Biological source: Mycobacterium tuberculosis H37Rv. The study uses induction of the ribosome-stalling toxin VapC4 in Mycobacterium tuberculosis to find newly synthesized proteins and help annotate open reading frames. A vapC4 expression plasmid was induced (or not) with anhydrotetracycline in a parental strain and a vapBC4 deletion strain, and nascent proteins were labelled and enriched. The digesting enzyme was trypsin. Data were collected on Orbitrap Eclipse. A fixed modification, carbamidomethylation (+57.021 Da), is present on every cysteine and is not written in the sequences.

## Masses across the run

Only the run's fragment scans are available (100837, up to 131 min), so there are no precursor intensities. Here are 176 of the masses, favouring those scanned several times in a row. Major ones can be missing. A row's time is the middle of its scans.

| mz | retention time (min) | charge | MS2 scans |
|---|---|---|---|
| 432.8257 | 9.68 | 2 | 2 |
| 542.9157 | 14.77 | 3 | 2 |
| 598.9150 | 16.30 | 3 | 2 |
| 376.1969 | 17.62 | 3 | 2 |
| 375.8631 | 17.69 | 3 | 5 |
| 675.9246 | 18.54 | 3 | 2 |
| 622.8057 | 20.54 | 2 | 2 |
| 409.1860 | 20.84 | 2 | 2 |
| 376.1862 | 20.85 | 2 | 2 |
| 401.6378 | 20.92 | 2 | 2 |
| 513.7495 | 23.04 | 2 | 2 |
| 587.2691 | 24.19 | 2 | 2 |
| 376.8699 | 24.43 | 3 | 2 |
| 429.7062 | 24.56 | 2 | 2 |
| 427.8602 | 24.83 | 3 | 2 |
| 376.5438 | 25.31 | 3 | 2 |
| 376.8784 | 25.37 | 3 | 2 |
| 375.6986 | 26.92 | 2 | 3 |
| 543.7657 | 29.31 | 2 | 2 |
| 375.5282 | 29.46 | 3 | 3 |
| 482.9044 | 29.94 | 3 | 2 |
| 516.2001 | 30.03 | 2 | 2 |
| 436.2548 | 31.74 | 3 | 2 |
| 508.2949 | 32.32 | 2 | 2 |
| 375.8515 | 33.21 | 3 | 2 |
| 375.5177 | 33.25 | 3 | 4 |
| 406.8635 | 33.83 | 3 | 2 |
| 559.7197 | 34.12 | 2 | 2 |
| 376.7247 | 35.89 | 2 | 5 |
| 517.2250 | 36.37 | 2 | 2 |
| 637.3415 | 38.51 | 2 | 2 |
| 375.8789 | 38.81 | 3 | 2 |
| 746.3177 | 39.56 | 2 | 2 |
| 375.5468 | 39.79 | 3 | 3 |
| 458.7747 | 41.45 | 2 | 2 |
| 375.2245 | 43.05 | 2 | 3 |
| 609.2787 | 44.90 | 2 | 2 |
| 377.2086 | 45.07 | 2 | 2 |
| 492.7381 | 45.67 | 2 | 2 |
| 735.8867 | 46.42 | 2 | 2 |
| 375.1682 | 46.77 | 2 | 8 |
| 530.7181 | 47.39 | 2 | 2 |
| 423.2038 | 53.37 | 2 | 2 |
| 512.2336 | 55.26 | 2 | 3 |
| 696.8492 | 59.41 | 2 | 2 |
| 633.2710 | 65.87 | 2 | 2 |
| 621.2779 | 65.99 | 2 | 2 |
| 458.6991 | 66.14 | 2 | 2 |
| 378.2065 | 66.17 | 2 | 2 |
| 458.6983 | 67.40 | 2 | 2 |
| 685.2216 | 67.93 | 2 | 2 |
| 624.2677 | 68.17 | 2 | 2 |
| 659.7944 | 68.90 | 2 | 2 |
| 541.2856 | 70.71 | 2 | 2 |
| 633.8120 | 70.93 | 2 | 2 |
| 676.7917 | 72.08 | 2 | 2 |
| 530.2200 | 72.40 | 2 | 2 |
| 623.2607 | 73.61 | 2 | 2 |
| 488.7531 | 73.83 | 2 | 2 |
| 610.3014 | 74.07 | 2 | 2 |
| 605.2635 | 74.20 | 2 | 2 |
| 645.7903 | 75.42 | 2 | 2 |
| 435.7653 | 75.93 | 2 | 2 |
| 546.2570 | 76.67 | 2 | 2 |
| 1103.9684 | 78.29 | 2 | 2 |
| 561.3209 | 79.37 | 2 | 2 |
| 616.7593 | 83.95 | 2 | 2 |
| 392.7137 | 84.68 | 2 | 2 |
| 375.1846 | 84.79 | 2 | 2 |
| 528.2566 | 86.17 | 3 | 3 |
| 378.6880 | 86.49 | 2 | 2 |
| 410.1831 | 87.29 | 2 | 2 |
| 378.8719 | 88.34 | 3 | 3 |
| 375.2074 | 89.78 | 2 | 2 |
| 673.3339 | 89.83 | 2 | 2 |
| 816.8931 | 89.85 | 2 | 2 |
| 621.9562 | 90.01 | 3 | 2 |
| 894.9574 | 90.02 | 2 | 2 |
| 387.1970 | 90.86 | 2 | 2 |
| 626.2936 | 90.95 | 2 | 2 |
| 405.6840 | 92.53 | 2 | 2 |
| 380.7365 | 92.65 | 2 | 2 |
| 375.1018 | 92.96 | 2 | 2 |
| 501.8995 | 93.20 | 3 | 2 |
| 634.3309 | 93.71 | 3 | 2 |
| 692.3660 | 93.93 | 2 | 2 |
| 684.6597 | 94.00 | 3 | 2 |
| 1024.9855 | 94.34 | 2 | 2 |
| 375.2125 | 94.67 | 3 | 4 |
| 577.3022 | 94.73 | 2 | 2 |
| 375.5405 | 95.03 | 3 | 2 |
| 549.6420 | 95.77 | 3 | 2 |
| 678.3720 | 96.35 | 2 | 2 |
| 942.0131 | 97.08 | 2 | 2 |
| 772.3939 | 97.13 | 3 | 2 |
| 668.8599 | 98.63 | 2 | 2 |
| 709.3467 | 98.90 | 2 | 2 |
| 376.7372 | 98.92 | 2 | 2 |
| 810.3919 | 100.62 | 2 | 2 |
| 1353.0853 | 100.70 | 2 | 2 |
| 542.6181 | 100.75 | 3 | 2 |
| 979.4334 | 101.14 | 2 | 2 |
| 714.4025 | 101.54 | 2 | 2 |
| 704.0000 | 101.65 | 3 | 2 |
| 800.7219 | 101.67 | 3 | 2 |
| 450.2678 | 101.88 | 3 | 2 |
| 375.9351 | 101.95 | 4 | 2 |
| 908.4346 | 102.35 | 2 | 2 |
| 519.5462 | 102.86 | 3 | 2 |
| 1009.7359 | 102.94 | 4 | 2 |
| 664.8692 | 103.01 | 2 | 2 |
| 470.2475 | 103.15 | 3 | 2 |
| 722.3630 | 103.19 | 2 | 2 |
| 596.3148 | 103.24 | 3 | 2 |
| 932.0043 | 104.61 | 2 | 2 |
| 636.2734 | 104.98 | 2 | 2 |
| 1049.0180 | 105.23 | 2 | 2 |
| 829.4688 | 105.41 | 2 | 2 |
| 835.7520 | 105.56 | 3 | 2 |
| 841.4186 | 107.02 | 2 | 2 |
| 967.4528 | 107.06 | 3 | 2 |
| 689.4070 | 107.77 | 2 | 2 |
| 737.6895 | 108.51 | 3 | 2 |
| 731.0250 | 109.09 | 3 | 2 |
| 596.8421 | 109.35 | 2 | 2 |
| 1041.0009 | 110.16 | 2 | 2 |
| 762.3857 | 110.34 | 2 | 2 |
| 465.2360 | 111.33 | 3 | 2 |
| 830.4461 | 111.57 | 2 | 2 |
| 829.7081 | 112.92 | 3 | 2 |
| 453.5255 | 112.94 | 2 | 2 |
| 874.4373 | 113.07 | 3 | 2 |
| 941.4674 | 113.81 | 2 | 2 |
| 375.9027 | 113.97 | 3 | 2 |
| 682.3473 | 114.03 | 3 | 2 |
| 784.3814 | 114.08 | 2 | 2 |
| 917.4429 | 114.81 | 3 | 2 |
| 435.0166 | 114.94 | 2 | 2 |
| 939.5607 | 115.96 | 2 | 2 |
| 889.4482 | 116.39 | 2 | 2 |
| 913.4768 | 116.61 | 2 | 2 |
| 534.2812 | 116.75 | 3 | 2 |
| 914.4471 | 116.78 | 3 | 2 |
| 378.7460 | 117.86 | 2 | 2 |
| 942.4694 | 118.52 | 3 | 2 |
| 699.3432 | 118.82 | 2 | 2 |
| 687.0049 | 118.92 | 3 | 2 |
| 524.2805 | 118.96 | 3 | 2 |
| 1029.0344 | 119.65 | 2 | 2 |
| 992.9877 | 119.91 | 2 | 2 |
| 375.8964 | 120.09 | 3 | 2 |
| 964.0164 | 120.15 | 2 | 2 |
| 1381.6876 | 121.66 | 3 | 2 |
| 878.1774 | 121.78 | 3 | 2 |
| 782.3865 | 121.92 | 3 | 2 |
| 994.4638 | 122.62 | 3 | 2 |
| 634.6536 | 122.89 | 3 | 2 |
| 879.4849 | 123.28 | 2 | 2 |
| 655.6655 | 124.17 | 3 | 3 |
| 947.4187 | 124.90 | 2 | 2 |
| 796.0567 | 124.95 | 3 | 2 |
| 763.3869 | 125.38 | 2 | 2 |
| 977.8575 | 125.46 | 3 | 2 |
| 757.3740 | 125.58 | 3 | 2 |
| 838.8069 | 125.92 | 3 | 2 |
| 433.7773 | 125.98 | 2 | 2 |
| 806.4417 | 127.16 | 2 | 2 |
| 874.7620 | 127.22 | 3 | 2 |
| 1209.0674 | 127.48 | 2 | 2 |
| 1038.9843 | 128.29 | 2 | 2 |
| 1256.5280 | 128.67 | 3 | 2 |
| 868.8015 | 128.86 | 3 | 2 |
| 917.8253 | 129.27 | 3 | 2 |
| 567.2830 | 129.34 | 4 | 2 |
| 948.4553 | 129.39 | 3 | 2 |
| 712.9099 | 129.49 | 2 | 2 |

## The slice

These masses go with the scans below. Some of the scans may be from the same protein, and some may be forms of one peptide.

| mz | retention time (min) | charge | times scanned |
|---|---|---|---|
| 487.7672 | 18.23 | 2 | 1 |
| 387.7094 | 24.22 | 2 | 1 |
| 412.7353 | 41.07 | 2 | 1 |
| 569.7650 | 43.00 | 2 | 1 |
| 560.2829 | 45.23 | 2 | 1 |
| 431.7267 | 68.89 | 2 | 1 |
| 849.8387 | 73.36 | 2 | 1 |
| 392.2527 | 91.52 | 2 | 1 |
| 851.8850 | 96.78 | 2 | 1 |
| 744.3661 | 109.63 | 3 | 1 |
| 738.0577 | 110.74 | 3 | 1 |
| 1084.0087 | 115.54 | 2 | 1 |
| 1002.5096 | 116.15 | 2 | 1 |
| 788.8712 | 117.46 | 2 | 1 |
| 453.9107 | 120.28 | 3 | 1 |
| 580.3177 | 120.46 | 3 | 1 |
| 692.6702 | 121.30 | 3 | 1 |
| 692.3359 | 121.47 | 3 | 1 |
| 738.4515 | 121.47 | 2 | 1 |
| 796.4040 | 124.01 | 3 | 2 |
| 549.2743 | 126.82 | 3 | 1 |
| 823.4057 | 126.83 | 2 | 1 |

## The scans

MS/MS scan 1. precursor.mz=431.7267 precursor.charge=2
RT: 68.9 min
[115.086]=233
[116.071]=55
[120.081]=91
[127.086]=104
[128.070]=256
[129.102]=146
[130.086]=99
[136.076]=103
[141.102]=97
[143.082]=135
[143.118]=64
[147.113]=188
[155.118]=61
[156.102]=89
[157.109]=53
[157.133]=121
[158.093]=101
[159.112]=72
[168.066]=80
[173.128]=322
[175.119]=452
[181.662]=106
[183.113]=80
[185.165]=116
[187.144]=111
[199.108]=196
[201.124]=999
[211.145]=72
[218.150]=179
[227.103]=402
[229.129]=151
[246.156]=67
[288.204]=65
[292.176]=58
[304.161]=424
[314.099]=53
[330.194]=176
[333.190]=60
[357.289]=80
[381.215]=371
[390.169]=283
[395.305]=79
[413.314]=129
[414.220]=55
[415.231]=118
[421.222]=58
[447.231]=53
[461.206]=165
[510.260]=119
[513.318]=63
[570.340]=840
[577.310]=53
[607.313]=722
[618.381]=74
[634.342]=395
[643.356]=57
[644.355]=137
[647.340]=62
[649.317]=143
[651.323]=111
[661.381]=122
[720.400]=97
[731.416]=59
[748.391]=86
Possible peptides: {"MPTSLSAR": "75%", "RRCGSAR": "10%"}
The fragments do not clearly separate these candidates.
From: Uncharacterized HTH-type transcriptional regulator Rv0023 (Rv0023, P9WMI3), if the peptide is right
Peak labels, taking the likeliest candidate:
* 157.109 = y_1-H2O
* 158.093 = y_1-NH3
* 175.119 = y_1
* 229.129 = y_2-NH3
* 246.156 = y_2
* 333.190 = y_3
* 634.342 = y_6
* 731.416 = y_7

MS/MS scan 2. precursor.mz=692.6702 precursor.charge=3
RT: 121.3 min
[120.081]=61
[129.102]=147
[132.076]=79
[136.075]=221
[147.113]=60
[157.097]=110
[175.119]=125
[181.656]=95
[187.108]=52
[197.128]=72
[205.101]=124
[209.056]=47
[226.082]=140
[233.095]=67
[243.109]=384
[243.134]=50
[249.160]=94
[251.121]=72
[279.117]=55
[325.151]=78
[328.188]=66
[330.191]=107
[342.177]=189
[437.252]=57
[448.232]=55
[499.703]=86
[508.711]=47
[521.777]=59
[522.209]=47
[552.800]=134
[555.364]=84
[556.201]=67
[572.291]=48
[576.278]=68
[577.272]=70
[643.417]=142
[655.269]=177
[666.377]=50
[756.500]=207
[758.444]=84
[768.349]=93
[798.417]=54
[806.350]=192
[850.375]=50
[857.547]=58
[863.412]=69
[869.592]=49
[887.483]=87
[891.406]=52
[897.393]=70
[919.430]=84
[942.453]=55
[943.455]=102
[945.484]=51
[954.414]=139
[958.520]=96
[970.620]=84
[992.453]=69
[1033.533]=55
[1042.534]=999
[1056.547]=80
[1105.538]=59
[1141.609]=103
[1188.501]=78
Possible peptides: {"HSDTDVLEGYAEAQLDAIK with an M+1 precursor": "99%"}
From: Uncharacterized HTH-type transcriptional regulator Rv0023 (Rv0023, P9WMI3)
Peak labels:
* 129.102 = y_1-H2O
* 136.075 = Imm-Y
* 147.113 = y_1
* 556.201 = b_5
* 655.269 = b_6
* 758.444 = y_7
* 768.349 = b_7
* 887.483 = y_8
* 897.393 = b_8
* 954.414 = b_9
* 958.520 = y_9
* 1188.501 = b_11

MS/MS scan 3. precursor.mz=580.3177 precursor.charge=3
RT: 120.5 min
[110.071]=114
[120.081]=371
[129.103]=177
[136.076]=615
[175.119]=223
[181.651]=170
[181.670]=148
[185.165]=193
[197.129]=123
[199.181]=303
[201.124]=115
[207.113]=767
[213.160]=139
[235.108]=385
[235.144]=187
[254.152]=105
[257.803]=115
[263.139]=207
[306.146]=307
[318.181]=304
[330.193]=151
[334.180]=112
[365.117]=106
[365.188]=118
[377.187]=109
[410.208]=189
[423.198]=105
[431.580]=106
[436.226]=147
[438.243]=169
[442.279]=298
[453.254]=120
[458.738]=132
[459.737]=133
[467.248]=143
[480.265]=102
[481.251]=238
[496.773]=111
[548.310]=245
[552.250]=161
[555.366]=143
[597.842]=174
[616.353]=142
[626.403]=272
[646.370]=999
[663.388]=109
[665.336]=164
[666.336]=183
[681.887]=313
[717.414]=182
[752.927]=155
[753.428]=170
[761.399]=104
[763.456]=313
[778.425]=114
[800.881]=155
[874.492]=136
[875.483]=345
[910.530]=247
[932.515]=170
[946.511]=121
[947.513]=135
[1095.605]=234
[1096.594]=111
Possible peptides: {"AYAAAPVGQFHALPVAR": "99%"}
From: Probable amino acid decarboxylase (adi, I6X4K0)
Peak labels:
* 110.071 = Imm-H
* 120.081 = Imm-F
* 136.076 = Imm-Y
* 175.119 = y_1
* 197.129 = internal PV
* 207.113 = a_2
* 235.108 = b_2
* 254.152 = internal PVG
* 306.146 = b_3
* 377.187 = b_4
* 442.279 = y_4
* 548.310 = y_10++
* 555.366 = y_5
* 597.842 = y_11++
* 626.403 = y_6
* 646.370 = y_12++
* 666.336 = internal PVGQFH
* 681.887 = y_13++
* 717.414 = y_14++
* 752.927 = y_15++
* 753.428 = y_15++ isotope
* 763.456 = y_7
* 910.530 = y_8
* 1095.605 = y_10

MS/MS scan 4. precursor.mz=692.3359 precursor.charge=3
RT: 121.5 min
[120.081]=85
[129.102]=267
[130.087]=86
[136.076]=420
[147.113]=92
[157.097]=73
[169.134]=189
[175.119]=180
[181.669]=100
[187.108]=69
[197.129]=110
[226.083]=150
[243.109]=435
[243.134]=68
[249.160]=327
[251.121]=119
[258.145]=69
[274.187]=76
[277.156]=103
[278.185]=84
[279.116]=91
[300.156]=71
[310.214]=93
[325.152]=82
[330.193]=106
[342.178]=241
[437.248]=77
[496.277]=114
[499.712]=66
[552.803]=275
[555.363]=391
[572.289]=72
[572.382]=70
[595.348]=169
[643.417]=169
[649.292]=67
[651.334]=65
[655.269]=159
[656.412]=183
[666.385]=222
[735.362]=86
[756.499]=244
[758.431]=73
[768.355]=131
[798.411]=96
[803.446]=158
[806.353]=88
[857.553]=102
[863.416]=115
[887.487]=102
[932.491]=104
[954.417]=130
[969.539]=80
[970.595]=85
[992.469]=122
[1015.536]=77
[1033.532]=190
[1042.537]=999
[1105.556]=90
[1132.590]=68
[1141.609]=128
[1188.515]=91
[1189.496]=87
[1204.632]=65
Possible peptides: {"HSDTDVLEGYAEAQLDAIK": "90%"}
From: Uncharacterized HTH-type transcriptional regulator Rv0023 (Rv0023, P9WMI3)
Peak labels:
* 129.102 = y_1-H2O
* 130.087 = y_1-NH3
* 136.076 = Imm-Y
* 147.113 = y_1
* 655.269 = b_6
* 758.431 = y_7
* 768.355 = b_7
* 887.487 = y_8
* 954.417 = b_9
* 1188.515 = b_11

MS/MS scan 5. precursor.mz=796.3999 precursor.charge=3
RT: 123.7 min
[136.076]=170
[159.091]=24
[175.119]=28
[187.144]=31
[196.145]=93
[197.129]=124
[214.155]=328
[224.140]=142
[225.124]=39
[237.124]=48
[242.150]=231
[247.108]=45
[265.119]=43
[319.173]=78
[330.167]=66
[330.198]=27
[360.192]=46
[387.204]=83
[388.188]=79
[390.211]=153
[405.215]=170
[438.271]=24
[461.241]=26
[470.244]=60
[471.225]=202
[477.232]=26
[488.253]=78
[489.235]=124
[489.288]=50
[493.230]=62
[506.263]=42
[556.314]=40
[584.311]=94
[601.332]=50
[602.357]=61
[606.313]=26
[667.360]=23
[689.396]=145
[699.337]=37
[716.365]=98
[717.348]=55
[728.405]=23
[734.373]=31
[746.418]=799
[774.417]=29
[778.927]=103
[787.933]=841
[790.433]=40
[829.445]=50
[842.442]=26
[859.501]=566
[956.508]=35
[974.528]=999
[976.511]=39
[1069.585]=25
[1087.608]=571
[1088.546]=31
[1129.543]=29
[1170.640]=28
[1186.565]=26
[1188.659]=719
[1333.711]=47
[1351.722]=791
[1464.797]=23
Possible peptides: unidentified
Part of the spectrum fits: QLYTLDLGSLVAGSR (2+, m/z 796.94): y_1 175.119, b_2 242.150, y_3 319.173, y_4 390.211, b_3 405.215, b_4 506.263, y_7 689.396, b_6 734.373, y_8 746.418, y_9 859.501, y_10 974.528, y_11 1087.608, y_12 1188.659, y_13 1351.722, y_14 1464.797

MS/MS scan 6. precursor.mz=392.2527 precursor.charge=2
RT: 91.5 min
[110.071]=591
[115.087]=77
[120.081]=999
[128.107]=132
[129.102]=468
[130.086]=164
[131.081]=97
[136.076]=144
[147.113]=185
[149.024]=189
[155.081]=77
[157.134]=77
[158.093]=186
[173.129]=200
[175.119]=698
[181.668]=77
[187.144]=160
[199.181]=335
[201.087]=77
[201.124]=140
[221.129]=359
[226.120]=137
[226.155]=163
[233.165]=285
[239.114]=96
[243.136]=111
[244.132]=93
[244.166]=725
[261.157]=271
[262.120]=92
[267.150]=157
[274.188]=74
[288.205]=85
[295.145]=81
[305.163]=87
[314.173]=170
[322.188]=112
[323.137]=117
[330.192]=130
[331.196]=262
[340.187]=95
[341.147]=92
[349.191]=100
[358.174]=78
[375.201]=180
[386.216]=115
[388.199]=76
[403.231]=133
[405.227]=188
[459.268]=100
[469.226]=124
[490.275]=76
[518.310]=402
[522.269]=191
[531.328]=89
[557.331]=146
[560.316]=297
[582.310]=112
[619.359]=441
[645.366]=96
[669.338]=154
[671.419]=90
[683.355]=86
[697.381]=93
Possible peptides: no peptide assigned

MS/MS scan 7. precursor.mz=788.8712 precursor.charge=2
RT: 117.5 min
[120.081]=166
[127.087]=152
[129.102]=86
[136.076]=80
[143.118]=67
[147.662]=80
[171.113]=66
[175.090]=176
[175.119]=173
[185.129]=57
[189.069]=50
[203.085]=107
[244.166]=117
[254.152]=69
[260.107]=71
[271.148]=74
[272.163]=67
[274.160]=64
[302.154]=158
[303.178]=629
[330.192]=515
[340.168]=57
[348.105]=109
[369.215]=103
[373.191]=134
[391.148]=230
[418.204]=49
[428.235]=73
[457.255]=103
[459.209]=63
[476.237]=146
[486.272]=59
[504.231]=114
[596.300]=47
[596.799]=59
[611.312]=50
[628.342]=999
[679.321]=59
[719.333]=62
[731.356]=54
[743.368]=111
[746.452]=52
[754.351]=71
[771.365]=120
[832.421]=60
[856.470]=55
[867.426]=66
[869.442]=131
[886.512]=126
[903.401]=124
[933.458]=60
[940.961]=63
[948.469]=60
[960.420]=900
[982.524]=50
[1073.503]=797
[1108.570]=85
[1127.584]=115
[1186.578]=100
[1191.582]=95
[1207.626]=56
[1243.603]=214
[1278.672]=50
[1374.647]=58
Possible peptides: {"AMMGILGCDPLDQR": "99%"}
From: Cysteine--tRNA ligase (cysS, P9WFW1)
Peak labels:
* 143.118 = internal GI-CO
* 171.113 = internal GI
* 175.090 = a_2
* 175.119 = y_1
* 189.069 = internal MG
* 203.085 = b_2
* 302.154 = internal MGI
* 303.178 = y_2
* 391.148 = b_4
* 418.204 = y_3
* 476.237 = a_5
* 504.231 = b_5
* 611.312 = y_5-NH3
* 628.342 = y_5
* 679.321 = y_12-NH3++
* 743.368 = y_6
* 903.401 = y_7
* 960.420 = y_8
* 1073.503 = y_9
* 1186.578 = y_10
* 1243.603 = y_11
* 1374.647 = y_12
Likely co-fragmented peptide: SPIAVQIISEPEHR (2+, m/z 788.43): b_4 369.215, y_6 754.351, y_9 1108.570, y_11 1278.672

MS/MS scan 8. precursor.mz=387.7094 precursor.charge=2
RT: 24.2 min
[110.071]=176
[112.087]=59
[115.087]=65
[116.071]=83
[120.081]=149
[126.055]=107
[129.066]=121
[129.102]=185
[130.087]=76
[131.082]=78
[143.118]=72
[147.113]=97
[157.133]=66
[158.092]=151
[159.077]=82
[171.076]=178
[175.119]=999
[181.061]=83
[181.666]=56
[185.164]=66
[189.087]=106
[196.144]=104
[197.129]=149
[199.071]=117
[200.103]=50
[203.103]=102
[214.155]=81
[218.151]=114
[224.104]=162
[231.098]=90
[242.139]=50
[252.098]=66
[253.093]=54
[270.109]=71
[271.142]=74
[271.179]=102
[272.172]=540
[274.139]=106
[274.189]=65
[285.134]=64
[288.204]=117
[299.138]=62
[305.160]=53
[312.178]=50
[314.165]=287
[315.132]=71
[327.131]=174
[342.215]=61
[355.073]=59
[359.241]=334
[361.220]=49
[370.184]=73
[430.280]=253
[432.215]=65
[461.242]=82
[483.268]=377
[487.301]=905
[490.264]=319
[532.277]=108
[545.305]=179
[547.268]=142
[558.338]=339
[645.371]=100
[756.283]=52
Possible peptides: {"ESAGAAIR": "99%"}
From: Uncharacterized HTH-type transcriptional regulator Rv0023 (Rv0023, P9WMI3)
Peak labels:
* 112.087 = Imm-R-NH3
* 129.066 = internal AG
* 131.082 = internal SA-CO
* 158.092 = y_1-NH3
* 159.077 = internal SA
* 175.119 = y_1
* 189.087 = a_2
* 199.071 = b_2-H2O
* 200.103 = internal AGA
* 270.109 = b_3-H2O
* 271.142 = internal AGAA
* 271.179 = y_2-NH3
* 288.204 = y_2
* 327.131 = b_4-H2O
* 342.215 = y_3-NH3
* 359.241 = y_3
* 430.280 = y_4
* 487.301 = y_5
* 558.338 = y_6
* 645.371 = y_7

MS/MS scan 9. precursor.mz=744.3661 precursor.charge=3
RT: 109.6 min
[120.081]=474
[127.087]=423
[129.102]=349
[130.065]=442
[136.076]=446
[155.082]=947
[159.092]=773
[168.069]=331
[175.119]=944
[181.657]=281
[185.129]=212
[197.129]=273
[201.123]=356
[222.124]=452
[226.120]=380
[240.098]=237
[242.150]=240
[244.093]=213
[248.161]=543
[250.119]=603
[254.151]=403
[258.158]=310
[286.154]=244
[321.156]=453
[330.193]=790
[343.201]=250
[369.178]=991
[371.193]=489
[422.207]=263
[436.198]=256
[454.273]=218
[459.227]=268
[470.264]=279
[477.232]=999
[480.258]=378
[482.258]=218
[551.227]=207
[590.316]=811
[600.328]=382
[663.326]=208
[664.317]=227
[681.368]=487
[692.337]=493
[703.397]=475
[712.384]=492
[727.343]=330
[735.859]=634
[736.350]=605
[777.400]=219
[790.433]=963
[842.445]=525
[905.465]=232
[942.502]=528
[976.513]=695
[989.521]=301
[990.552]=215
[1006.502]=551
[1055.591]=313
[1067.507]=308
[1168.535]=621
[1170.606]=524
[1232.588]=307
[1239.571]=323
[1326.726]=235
Possible peptides: {"AGIEVTDTADGPQWSLLGGDTK": "90%"}
From: Cysteine--tRNA ligase (cysS, P9WFW1)
Peak labels:
* 129.102 = y_1-H2O
* 159.092 = Imm-W
* 242.150 = b_3
* 244.093 = internal ADG
* 248.161 = y_2
* 343.201 = y_7-H2O++
* 371.193 = b_4
* 470.264 = b_5
* 477.232 = y_5
* 590.316 = y_6
* 703.397 = y_7
* 790.433 = y_8
* 976.513 = y_9

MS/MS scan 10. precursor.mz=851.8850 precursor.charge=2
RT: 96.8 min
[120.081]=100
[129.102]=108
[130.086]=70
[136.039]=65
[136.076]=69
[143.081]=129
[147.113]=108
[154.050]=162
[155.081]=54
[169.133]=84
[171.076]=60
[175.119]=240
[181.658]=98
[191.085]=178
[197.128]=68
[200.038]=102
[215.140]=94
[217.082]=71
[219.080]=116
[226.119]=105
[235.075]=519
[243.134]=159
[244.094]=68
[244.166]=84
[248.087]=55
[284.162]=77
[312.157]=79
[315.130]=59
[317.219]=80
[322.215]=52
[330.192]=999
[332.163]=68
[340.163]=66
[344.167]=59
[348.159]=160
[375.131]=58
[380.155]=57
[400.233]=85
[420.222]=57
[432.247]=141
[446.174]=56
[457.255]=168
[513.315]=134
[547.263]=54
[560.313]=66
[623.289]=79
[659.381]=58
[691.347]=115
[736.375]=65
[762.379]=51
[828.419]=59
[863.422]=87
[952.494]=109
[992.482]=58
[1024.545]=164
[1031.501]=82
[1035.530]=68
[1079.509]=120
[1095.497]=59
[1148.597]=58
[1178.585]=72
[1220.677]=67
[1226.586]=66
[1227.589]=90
Possible peptides: {"SM[Oxidation]LEFSETAMQDAVK": "99%"}
From: Cysteine--tRNA ligase (cysS, P9WFW1)
Peak labels:
* 120.081 = Imm-F
* 129.102 = y_1-H2O
* 130.086 = y_1-NH3
* 147.113 = y_1
* 171.076 = b_2-CH4SO
* 235.075 = b_2
* 284.162 = b_3-CH4SO
* 315.130 = internal QDA
* 317.219 = y_3
* 348.159 = b_3
* 432.247 = y_4
* 446.174 = internal AMQD
* 560.313 = y_5
* 691.347 = y_6
* 762.379 = y_7
* 863.422 = y_8
* 992.482 = y_9
* 1079.509 = y_10
* 1226.586 = y_11
* 1227.589 = y_11 isotope

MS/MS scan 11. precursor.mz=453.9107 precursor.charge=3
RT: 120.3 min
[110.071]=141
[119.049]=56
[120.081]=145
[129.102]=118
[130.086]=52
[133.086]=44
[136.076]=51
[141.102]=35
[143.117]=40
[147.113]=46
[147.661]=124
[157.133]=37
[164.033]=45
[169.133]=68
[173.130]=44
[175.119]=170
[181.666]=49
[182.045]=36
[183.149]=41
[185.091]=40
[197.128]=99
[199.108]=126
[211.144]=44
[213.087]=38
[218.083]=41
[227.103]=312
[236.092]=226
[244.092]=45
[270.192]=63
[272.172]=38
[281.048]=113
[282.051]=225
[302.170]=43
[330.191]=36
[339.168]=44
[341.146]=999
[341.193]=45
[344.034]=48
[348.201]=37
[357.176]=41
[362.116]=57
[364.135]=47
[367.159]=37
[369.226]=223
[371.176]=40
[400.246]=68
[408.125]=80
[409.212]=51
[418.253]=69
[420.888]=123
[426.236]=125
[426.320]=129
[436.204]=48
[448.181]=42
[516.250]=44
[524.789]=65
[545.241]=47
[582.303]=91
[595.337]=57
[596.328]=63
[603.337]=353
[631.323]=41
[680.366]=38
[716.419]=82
Possible peptides: {"VPDGFQLPHPPR": "99%"}
From: Uncharacterized oxidoreductase Rv2900c (Rv2900c, P9WJP9)
Peak labels:
* 110.071 = Imm-H
* 120.081 = Imm-F
* 169.133 = a_2
* 175.119 = y_1
* 197.128 = b_2
* 272.172 = y_2
* 302.170 = y_5++
* 348.201 = internal LPH
* 369.226 = y_3
* 420.888 = y_11+++
* 448.181 = internal DGFQ
* 516.250 = b_5
* 524.789 = y_9++
* 582.303 = y_10++
* 603.337 = y_5
* 680.366 = precursor++
* 716.419 = y_6

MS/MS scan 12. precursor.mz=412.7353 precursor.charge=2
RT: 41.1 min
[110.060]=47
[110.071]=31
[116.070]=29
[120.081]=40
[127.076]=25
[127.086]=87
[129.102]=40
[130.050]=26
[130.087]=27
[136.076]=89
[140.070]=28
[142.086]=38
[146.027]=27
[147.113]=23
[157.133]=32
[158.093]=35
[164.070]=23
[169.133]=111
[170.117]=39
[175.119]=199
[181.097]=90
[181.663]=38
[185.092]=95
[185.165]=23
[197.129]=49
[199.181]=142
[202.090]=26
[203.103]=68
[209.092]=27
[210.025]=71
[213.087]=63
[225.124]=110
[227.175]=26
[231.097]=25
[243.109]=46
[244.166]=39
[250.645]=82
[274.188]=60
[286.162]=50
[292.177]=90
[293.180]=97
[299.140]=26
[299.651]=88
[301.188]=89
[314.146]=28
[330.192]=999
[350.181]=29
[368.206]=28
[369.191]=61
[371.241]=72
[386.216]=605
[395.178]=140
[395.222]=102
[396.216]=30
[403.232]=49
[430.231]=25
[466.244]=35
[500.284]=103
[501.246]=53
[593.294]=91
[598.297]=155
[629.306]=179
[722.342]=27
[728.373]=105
Possible peptides: {"LLPDPNR": "90%"}
From: Probable amino acid decarboxylase (adi, I6X4K0)
Peak labels:
* 158.093 = y_1-NH3
* 175.119 = y_1
* 199.181 = a_2
* 227.175 = b_2
* 299.651 = y_5++
* 368.206 = y_3-H2O
* 369.191 = y_3-NH3
* 386.216 = y_3
* 501.246 = y_4
* 598.297 = y_5

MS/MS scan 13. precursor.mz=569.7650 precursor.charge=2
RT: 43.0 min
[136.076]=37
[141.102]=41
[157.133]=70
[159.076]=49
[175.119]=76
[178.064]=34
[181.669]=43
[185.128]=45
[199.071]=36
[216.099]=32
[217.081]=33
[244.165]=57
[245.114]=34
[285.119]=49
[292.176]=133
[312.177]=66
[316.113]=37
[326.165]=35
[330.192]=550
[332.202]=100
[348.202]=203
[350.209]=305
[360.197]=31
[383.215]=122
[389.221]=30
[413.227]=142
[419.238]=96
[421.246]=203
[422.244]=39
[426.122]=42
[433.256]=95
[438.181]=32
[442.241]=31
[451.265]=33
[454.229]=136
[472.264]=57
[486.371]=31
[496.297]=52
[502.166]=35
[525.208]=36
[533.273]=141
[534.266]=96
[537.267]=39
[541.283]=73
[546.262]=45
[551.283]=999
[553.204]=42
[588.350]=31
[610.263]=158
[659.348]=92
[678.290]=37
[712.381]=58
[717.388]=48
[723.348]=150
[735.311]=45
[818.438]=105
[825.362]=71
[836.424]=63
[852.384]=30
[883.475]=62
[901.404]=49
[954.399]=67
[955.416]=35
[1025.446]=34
Possible peptides: {"LAEFCENGAK": "90%"}
From: Uncharacterized oxidoreductase Rv2900c (Rv2900c, P9WJP9)
Peak labels:
* 157.133 = a_2
* 185.128 = b_2
* 389.221 = y_4
* 678.290 = y_6
* 825.362 = y_7
* 954.399 = y_8
* 1025.446 = y_9

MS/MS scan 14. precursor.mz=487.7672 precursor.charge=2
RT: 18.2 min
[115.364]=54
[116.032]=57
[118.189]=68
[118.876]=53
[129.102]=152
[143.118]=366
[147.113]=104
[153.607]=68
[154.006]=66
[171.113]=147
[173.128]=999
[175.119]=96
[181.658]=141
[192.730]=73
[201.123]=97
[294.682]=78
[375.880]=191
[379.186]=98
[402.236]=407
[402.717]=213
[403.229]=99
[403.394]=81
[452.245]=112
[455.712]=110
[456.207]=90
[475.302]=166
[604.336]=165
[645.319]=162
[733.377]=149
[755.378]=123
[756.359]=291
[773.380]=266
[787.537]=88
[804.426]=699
Possible peptides: {"AVAEEATKR": "99%"}
From: Uncharacterized oxidoreductase Rv2900c (Rv2900c, P9WJP9)
Peak labels:
* 143.118 = a_2
* 171.113 = b_2
* 175.119 = y_1
* 402.717 = y_7++
* 452.245 = y_8++
* 475.302 = y_4
* 604.336 = y_5
* 733.377 = y_6
* 804.426 = y_7

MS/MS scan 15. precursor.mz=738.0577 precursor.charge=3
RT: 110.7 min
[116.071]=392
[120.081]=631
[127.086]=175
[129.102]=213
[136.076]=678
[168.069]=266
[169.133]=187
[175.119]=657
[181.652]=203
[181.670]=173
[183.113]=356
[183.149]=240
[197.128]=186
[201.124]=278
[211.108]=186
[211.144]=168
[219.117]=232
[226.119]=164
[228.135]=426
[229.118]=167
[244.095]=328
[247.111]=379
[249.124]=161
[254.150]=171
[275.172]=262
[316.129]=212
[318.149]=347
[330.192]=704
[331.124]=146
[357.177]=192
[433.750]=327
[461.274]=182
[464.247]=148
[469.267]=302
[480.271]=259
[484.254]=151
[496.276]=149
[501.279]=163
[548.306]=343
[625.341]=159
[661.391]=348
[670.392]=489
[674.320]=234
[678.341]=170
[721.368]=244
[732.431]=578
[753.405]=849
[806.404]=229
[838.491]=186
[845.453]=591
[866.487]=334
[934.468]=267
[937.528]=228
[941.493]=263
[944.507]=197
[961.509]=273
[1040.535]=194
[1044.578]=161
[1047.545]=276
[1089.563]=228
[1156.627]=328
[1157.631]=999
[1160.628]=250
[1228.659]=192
Possible peptides: {"GAARPTAQLAADDEIALSSVGAK": "90%"}
From: Pyruvate carboxylase (pca, I6YEU0)
Peak labels:
* 129.102 = y_1-H2O
* 201.124 = y_2-NH3
* 228.135 = internal VGA
* 275.172 = y_3
* 433.750 = b_9++
* 461.274 = y_5
* 469.267 = b_10++
* 496.276 = b_11-NH3++
* 548.306 = y_6
* 625.341 = b_7
* 661.391 = y_7
* 732.431 = y_8
* 753.405 = b_8
* 838.491 = a_9
* 866.487 = b_9
* 937.528 = b_10

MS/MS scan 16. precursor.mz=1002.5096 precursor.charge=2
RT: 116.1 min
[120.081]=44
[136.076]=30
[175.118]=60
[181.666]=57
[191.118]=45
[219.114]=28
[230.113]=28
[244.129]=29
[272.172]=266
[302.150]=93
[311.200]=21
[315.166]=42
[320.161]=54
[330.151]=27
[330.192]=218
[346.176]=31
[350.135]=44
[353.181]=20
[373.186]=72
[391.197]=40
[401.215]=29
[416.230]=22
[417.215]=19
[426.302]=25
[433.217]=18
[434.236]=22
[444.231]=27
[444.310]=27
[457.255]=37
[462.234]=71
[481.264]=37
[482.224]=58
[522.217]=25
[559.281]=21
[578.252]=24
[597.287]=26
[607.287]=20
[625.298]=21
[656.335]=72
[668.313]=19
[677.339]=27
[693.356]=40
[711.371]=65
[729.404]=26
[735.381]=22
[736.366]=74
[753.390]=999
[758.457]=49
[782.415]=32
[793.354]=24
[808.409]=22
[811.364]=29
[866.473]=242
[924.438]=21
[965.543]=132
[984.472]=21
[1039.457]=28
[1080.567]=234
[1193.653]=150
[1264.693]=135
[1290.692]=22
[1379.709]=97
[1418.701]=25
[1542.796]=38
Possible peptides: {"AFTAAYDALDVLPPSAEPR": "99%"}
From: Cysteine--tRNA ligase (cysS, P9WFW1)
Peak labels:
* 120.081 = Imm-F
* 136.076 = Imm-Y
* 175.118 = y_1
* 191.118 = a_2
* 219.114 = b_2
* 244.129 = internal TAA
* 272.172 = y_2
* 302.150 = b_3-H2O
* 320.161 = b_3
* 350.135 = internal AYD
* 353.181 = internal PPSA
* 373.186 = b_4-H2O
* 391.197 = b_4
* 401.215 = y_3
* 434.236 = a_5
* 462.234 = b_5
* 482.224 = internal PPSAE
* 559.281 = y_5
* 607.287 = b_6-H2O
* 625.298 = b_6
* 656.335 = y_6
* 735.381 = y_7-H2O
* 736.366 = y_7-NH3
* 753.390 = y_7
* 793.354 = b_8-H2O
* 811.364 = b_8
* 866.473 = y_8
* 924.438 = b_9
* 965.543 = y_9
* 1080.567 = y_10
* 1193.653 = y_11
* 1264.693 = y_12
* 1379.709 = y_13
* 1542.796 = y_14

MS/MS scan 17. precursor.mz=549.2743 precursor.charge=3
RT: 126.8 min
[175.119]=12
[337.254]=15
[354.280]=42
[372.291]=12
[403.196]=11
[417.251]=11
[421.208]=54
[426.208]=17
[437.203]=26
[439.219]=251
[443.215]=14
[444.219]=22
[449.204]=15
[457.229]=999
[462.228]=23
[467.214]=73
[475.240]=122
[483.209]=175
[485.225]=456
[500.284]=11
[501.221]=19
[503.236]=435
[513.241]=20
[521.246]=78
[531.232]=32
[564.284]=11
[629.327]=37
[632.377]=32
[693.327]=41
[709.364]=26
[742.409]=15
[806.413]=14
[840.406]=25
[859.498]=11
Possible peptides: {"ATGHITQMIEM[Oxidation]IER": "90%"}
From: Cysteine--tRNA ligase (cysS, P9WFW1)
Peak labels:
* 175.119 = y_1
* 417.251 = y_3
* 500.284 = y_4-CH4SO
* 564.284 = y_4
* 629.327 = y_5-CH4SO
* 693.327 = y_5
* 709.364 = b_7
* 742.409 = y_6-CH4SO
* 806.413 = y_6
* 840.406 = b_8

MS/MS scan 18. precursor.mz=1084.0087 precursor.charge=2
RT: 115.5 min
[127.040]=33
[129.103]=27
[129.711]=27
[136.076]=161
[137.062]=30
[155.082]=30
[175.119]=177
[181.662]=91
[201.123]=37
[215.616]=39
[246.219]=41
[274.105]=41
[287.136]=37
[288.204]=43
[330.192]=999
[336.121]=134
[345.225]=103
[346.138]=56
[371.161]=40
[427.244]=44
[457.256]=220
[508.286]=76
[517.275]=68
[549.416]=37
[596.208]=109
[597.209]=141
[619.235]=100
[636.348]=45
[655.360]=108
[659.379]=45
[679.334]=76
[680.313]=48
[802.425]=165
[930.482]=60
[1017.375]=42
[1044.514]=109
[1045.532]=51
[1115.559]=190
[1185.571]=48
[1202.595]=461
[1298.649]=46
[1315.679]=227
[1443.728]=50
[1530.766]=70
Possible peptides: {"EAYGDTSQLSANQFFYGLR": "99%"}
From: Pyruvate carboxylase (pca, I6YEU0)
Peak labels:
* 136.076 = Imm-Y
* 175.119 = y_1
* 201.123 = internal LS
* 274.105 = internal GDT
* 288.204 = y_2
* 336.121 = internal YGD
* 345.225 = y_3
* 346.138 = b_3-H2O
* 508.286 = y_4
* 619.235 = b_6-H2O
* 655.360 = y_5
* 802.425 = y_6
* 930.482 = y_7
* 1044.514 = y_8
* 1115.559 = y_9
* 1185.571 = y_10-NH3
* 1202.595 = y_10
* 1298.649 = y_11-NH3
* 1315.679 = y_11
* 1443.728 = y_12
* 1530.766 = y_13

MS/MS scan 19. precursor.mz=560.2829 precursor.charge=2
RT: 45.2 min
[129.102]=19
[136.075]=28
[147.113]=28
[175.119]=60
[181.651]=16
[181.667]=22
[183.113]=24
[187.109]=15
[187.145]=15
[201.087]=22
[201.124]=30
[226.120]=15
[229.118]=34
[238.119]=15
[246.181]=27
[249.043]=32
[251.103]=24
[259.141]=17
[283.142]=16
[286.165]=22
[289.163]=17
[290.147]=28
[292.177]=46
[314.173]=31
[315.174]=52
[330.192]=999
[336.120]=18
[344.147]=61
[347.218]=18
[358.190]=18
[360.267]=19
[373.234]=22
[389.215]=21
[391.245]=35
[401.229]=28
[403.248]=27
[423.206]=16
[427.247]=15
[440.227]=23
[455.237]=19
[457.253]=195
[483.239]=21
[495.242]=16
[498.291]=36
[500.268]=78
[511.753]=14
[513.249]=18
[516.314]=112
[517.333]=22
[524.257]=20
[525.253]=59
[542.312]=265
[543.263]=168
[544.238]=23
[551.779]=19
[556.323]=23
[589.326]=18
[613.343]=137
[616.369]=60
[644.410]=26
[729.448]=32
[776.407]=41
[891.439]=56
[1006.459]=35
Possible peptides: no peptide assigned
Part of the spectrum fits: LDDYGVPANR (2+, m/z 560.28): y_1 175.119, b_2 229.118, y_2 289.163, b_3 344.147, y_4 457.253, y_5 556.323, y_6 613.343, y_7 776.407, y_9 1006.459

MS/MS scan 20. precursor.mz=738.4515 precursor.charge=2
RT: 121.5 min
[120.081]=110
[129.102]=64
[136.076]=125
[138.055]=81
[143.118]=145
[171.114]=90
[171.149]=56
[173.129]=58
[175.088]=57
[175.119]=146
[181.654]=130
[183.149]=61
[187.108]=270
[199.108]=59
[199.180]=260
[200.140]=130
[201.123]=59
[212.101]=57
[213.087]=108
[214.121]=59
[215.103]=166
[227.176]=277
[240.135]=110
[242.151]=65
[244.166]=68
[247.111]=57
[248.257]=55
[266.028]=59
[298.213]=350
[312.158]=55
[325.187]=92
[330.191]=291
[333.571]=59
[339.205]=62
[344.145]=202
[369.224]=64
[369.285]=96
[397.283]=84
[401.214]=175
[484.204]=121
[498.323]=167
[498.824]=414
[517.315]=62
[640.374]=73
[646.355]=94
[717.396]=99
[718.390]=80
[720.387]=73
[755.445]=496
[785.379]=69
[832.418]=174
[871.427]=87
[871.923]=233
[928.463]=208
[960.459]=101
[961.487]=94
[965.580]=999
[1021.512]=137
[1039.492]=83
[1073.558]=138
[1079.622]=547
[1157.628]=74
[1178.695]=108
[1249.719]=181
Possible peptides: {"IIAVNPLPEAGLIR": "90%"}
From: Uncharacterized oxidoreductase Rv2900c (Rv2900c, P9WJP9)
Peak labels:
* 175.119 = y_1
* 199.180 = a_2
* 227.176 = b_2
* 242.151 = internal AGL
* 298.213 = b_3
* 325.187 = internal NPL
* 369.224 = y_7-H2O++
* 369.285 = a_4
* 397.283 = b_4
* 640.374 = y_6-H2O
* 755.445 = y_7
* 965.580 = y_9
* 1079.622 = y_10
* 1178.695 = y_11
* 1249.719 = y_12

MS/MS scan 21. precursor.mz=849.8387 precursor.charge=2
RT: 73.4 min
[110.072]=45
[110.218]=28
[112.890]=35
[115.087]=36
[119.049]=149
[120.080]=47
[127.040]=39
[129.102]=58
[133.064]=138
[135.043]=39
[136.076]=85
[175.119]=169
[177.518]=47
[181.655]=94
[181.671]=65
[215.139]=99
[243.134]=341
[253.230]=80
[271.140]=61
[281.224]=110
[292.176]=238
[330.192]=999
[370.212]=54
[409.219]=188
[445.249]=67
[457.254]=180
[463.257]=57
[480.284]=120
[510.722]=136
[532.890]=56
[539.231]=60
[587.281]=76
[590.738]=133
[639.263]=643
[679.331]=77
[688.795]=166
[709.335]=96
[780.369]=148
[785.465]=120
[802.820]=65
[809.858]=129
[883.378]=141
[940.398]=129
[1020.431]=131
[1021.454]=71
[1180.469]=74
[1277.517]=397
Possible peptides: not identified

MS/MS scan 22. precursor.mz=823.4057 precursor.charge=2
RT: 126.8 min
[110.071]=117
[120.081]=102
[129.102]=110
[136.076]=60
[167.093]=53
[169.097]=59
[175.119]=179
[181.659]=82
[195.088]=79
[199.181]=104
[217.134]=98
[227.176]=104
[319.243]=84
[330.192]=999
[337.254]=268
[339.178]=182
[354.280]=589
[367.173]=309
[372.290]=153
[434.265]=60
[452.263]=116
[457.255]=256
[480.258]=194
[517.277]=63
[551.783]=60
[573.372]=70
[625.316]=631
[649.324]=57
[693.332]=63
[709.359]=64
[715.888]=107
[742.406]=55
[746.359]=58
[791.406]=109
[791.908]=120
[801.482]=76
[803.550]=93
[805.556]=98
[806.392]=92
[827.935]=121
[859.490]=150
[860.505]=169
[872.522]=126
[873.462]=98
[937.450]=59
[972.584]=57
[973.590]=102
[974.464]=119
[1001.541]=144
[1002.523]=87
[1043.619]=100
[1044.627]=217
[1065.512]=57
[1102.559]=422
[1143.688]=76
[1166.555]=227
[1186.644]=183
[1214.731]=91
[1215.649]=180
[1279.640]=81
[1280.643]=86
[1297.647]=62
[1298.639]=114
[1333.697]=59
Same neutral mass as scan 17, in a different charge state and at about the same time. The peaks in common include scan 17's b_7, y_1 and y_5.
Possible peptides: {"ATGHITQMIEM[Oxidation]IER": "85%", "ATGHITQM[Oxidation]IEMIER": "15%"}
The peaks do not settle the modification site.
From: Cysteine--tRNA ligase (cysS, P9WFW1)
Peak labels, taking the likeliest candidate:
* 110.071 = Imm-H
* 175.119 = y_1
* 339.178 = a_4
* 367.173 = b_4
* 452.263 = a_5
* 480.258 = b_5
* 693.332 = y_5
* 709.359 = b_7
* 742.406 = y_6-CH4SO
* 791.406 = precursor-CH4SO++
* 791.908 = precursor-CH4SO++ isotope
* 937.450 = y_7
* 1065.512 = y_8
* 1102.559 = y_9-CH4SO
* 1166.555 = y_9
* 1215.649 = y_10-CH4SO
* 1279.640 = y_10
* 1280.643 = y_10 isotope

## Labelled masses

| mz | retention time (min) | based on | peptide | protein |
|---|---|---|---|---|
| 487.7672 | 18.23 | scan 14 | AVAEEATKR | Rv2900c |
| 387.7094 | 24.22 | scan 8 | ESAGAAIR | Rv0023 |
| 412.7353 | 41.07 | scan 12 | LLPDPNR | adi |
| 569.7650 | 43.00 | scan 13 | LAEFCENGAK | Rv2900c |
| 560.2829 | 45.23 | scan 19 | unknown | - |
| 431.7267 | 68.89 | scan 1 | MPTSLSAR (uncertain) | Rv0023, if the peptide is right |
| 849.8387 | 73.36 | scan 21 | unknown | - |
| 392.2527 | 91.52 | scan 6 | unknown | - |
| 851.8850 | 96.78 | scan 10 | SM[Oxidation]LEFSETAMQDAVK | cysS |
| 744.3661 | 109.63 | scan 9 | AGIEVTDTADGPQWSLLGGDTK | cysS |
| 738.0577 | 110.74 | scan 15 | GAARPTAQLAADDEIALSSVGAK | pca |
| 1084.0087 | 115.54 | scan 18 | EAYGDTSQLSANQFFYGLR | pca |
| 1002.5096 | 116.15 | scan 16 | AFTAAYDALDVLPPSAEPR | cysS |
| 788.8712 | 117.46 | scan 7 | AMMGILGCDPLDQR | cysS |
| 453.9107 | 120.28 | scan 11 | VPDGFQLPHPPR | Rv2900c |
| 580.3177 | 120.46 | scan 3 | AYAAAPVGQFHALPVAR | adi |
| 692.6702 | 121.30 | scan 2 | HSDTDVLEGYAEAQLDAIK with an M+1 precursor | Rv0023 |
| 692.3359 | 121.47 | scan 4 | HSDTDVLEGYAEAQLDAIK | Rv0023 |
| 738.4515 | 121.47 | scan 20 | IIAVNPLPEAGLIR | Rv2900c |
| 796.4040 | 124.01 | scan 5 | unknown | - |
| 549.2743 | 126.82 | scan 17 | ATGHITQMIEM[Oxidation]IER | cysS |
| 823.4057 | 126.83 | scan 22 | ATGHITQMIEM[Oxidation]IER (site uncertain) | cysS |

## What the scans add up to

- Scans 2, 4 and 8: 2 peptides of Uncharacterized HTH-type transcriptional regulator Rv0023 (Rv0023, P9WMI3). These scans cover residues 4-11 and 102-120 of its 256 residues. Scan 1 may belong here too.
- Scans 3 and 12: 2 peptides of Probable amino acid decarboxylase (adi, I6X4K0). These scans cover residues 298-314 and 551-557 of its 947 residues.
- Scans 7, 9, 10, 16, 17 and 22: 5 peptides of Cysteine--tRNA ligase (cysS, P9WFW1). These scans cover residues 100-132, 301-315, 388-401 and 448-469 of its 469 residues.
- Scans 11, 13, 14 and 20: 4 peptides of Uncharacterized oxidoreductase Rv2900c (Rv2900c, P9WJP9). These scans cover residues 86-104, 264-277 and 620-631 of its 779 residues.
- Scans 15 and 18: 2 peptides of Pyruvate carboxylase (pca, I6YEU0). These scans cover residues 931-953 and 975-993 of its 1127 residues.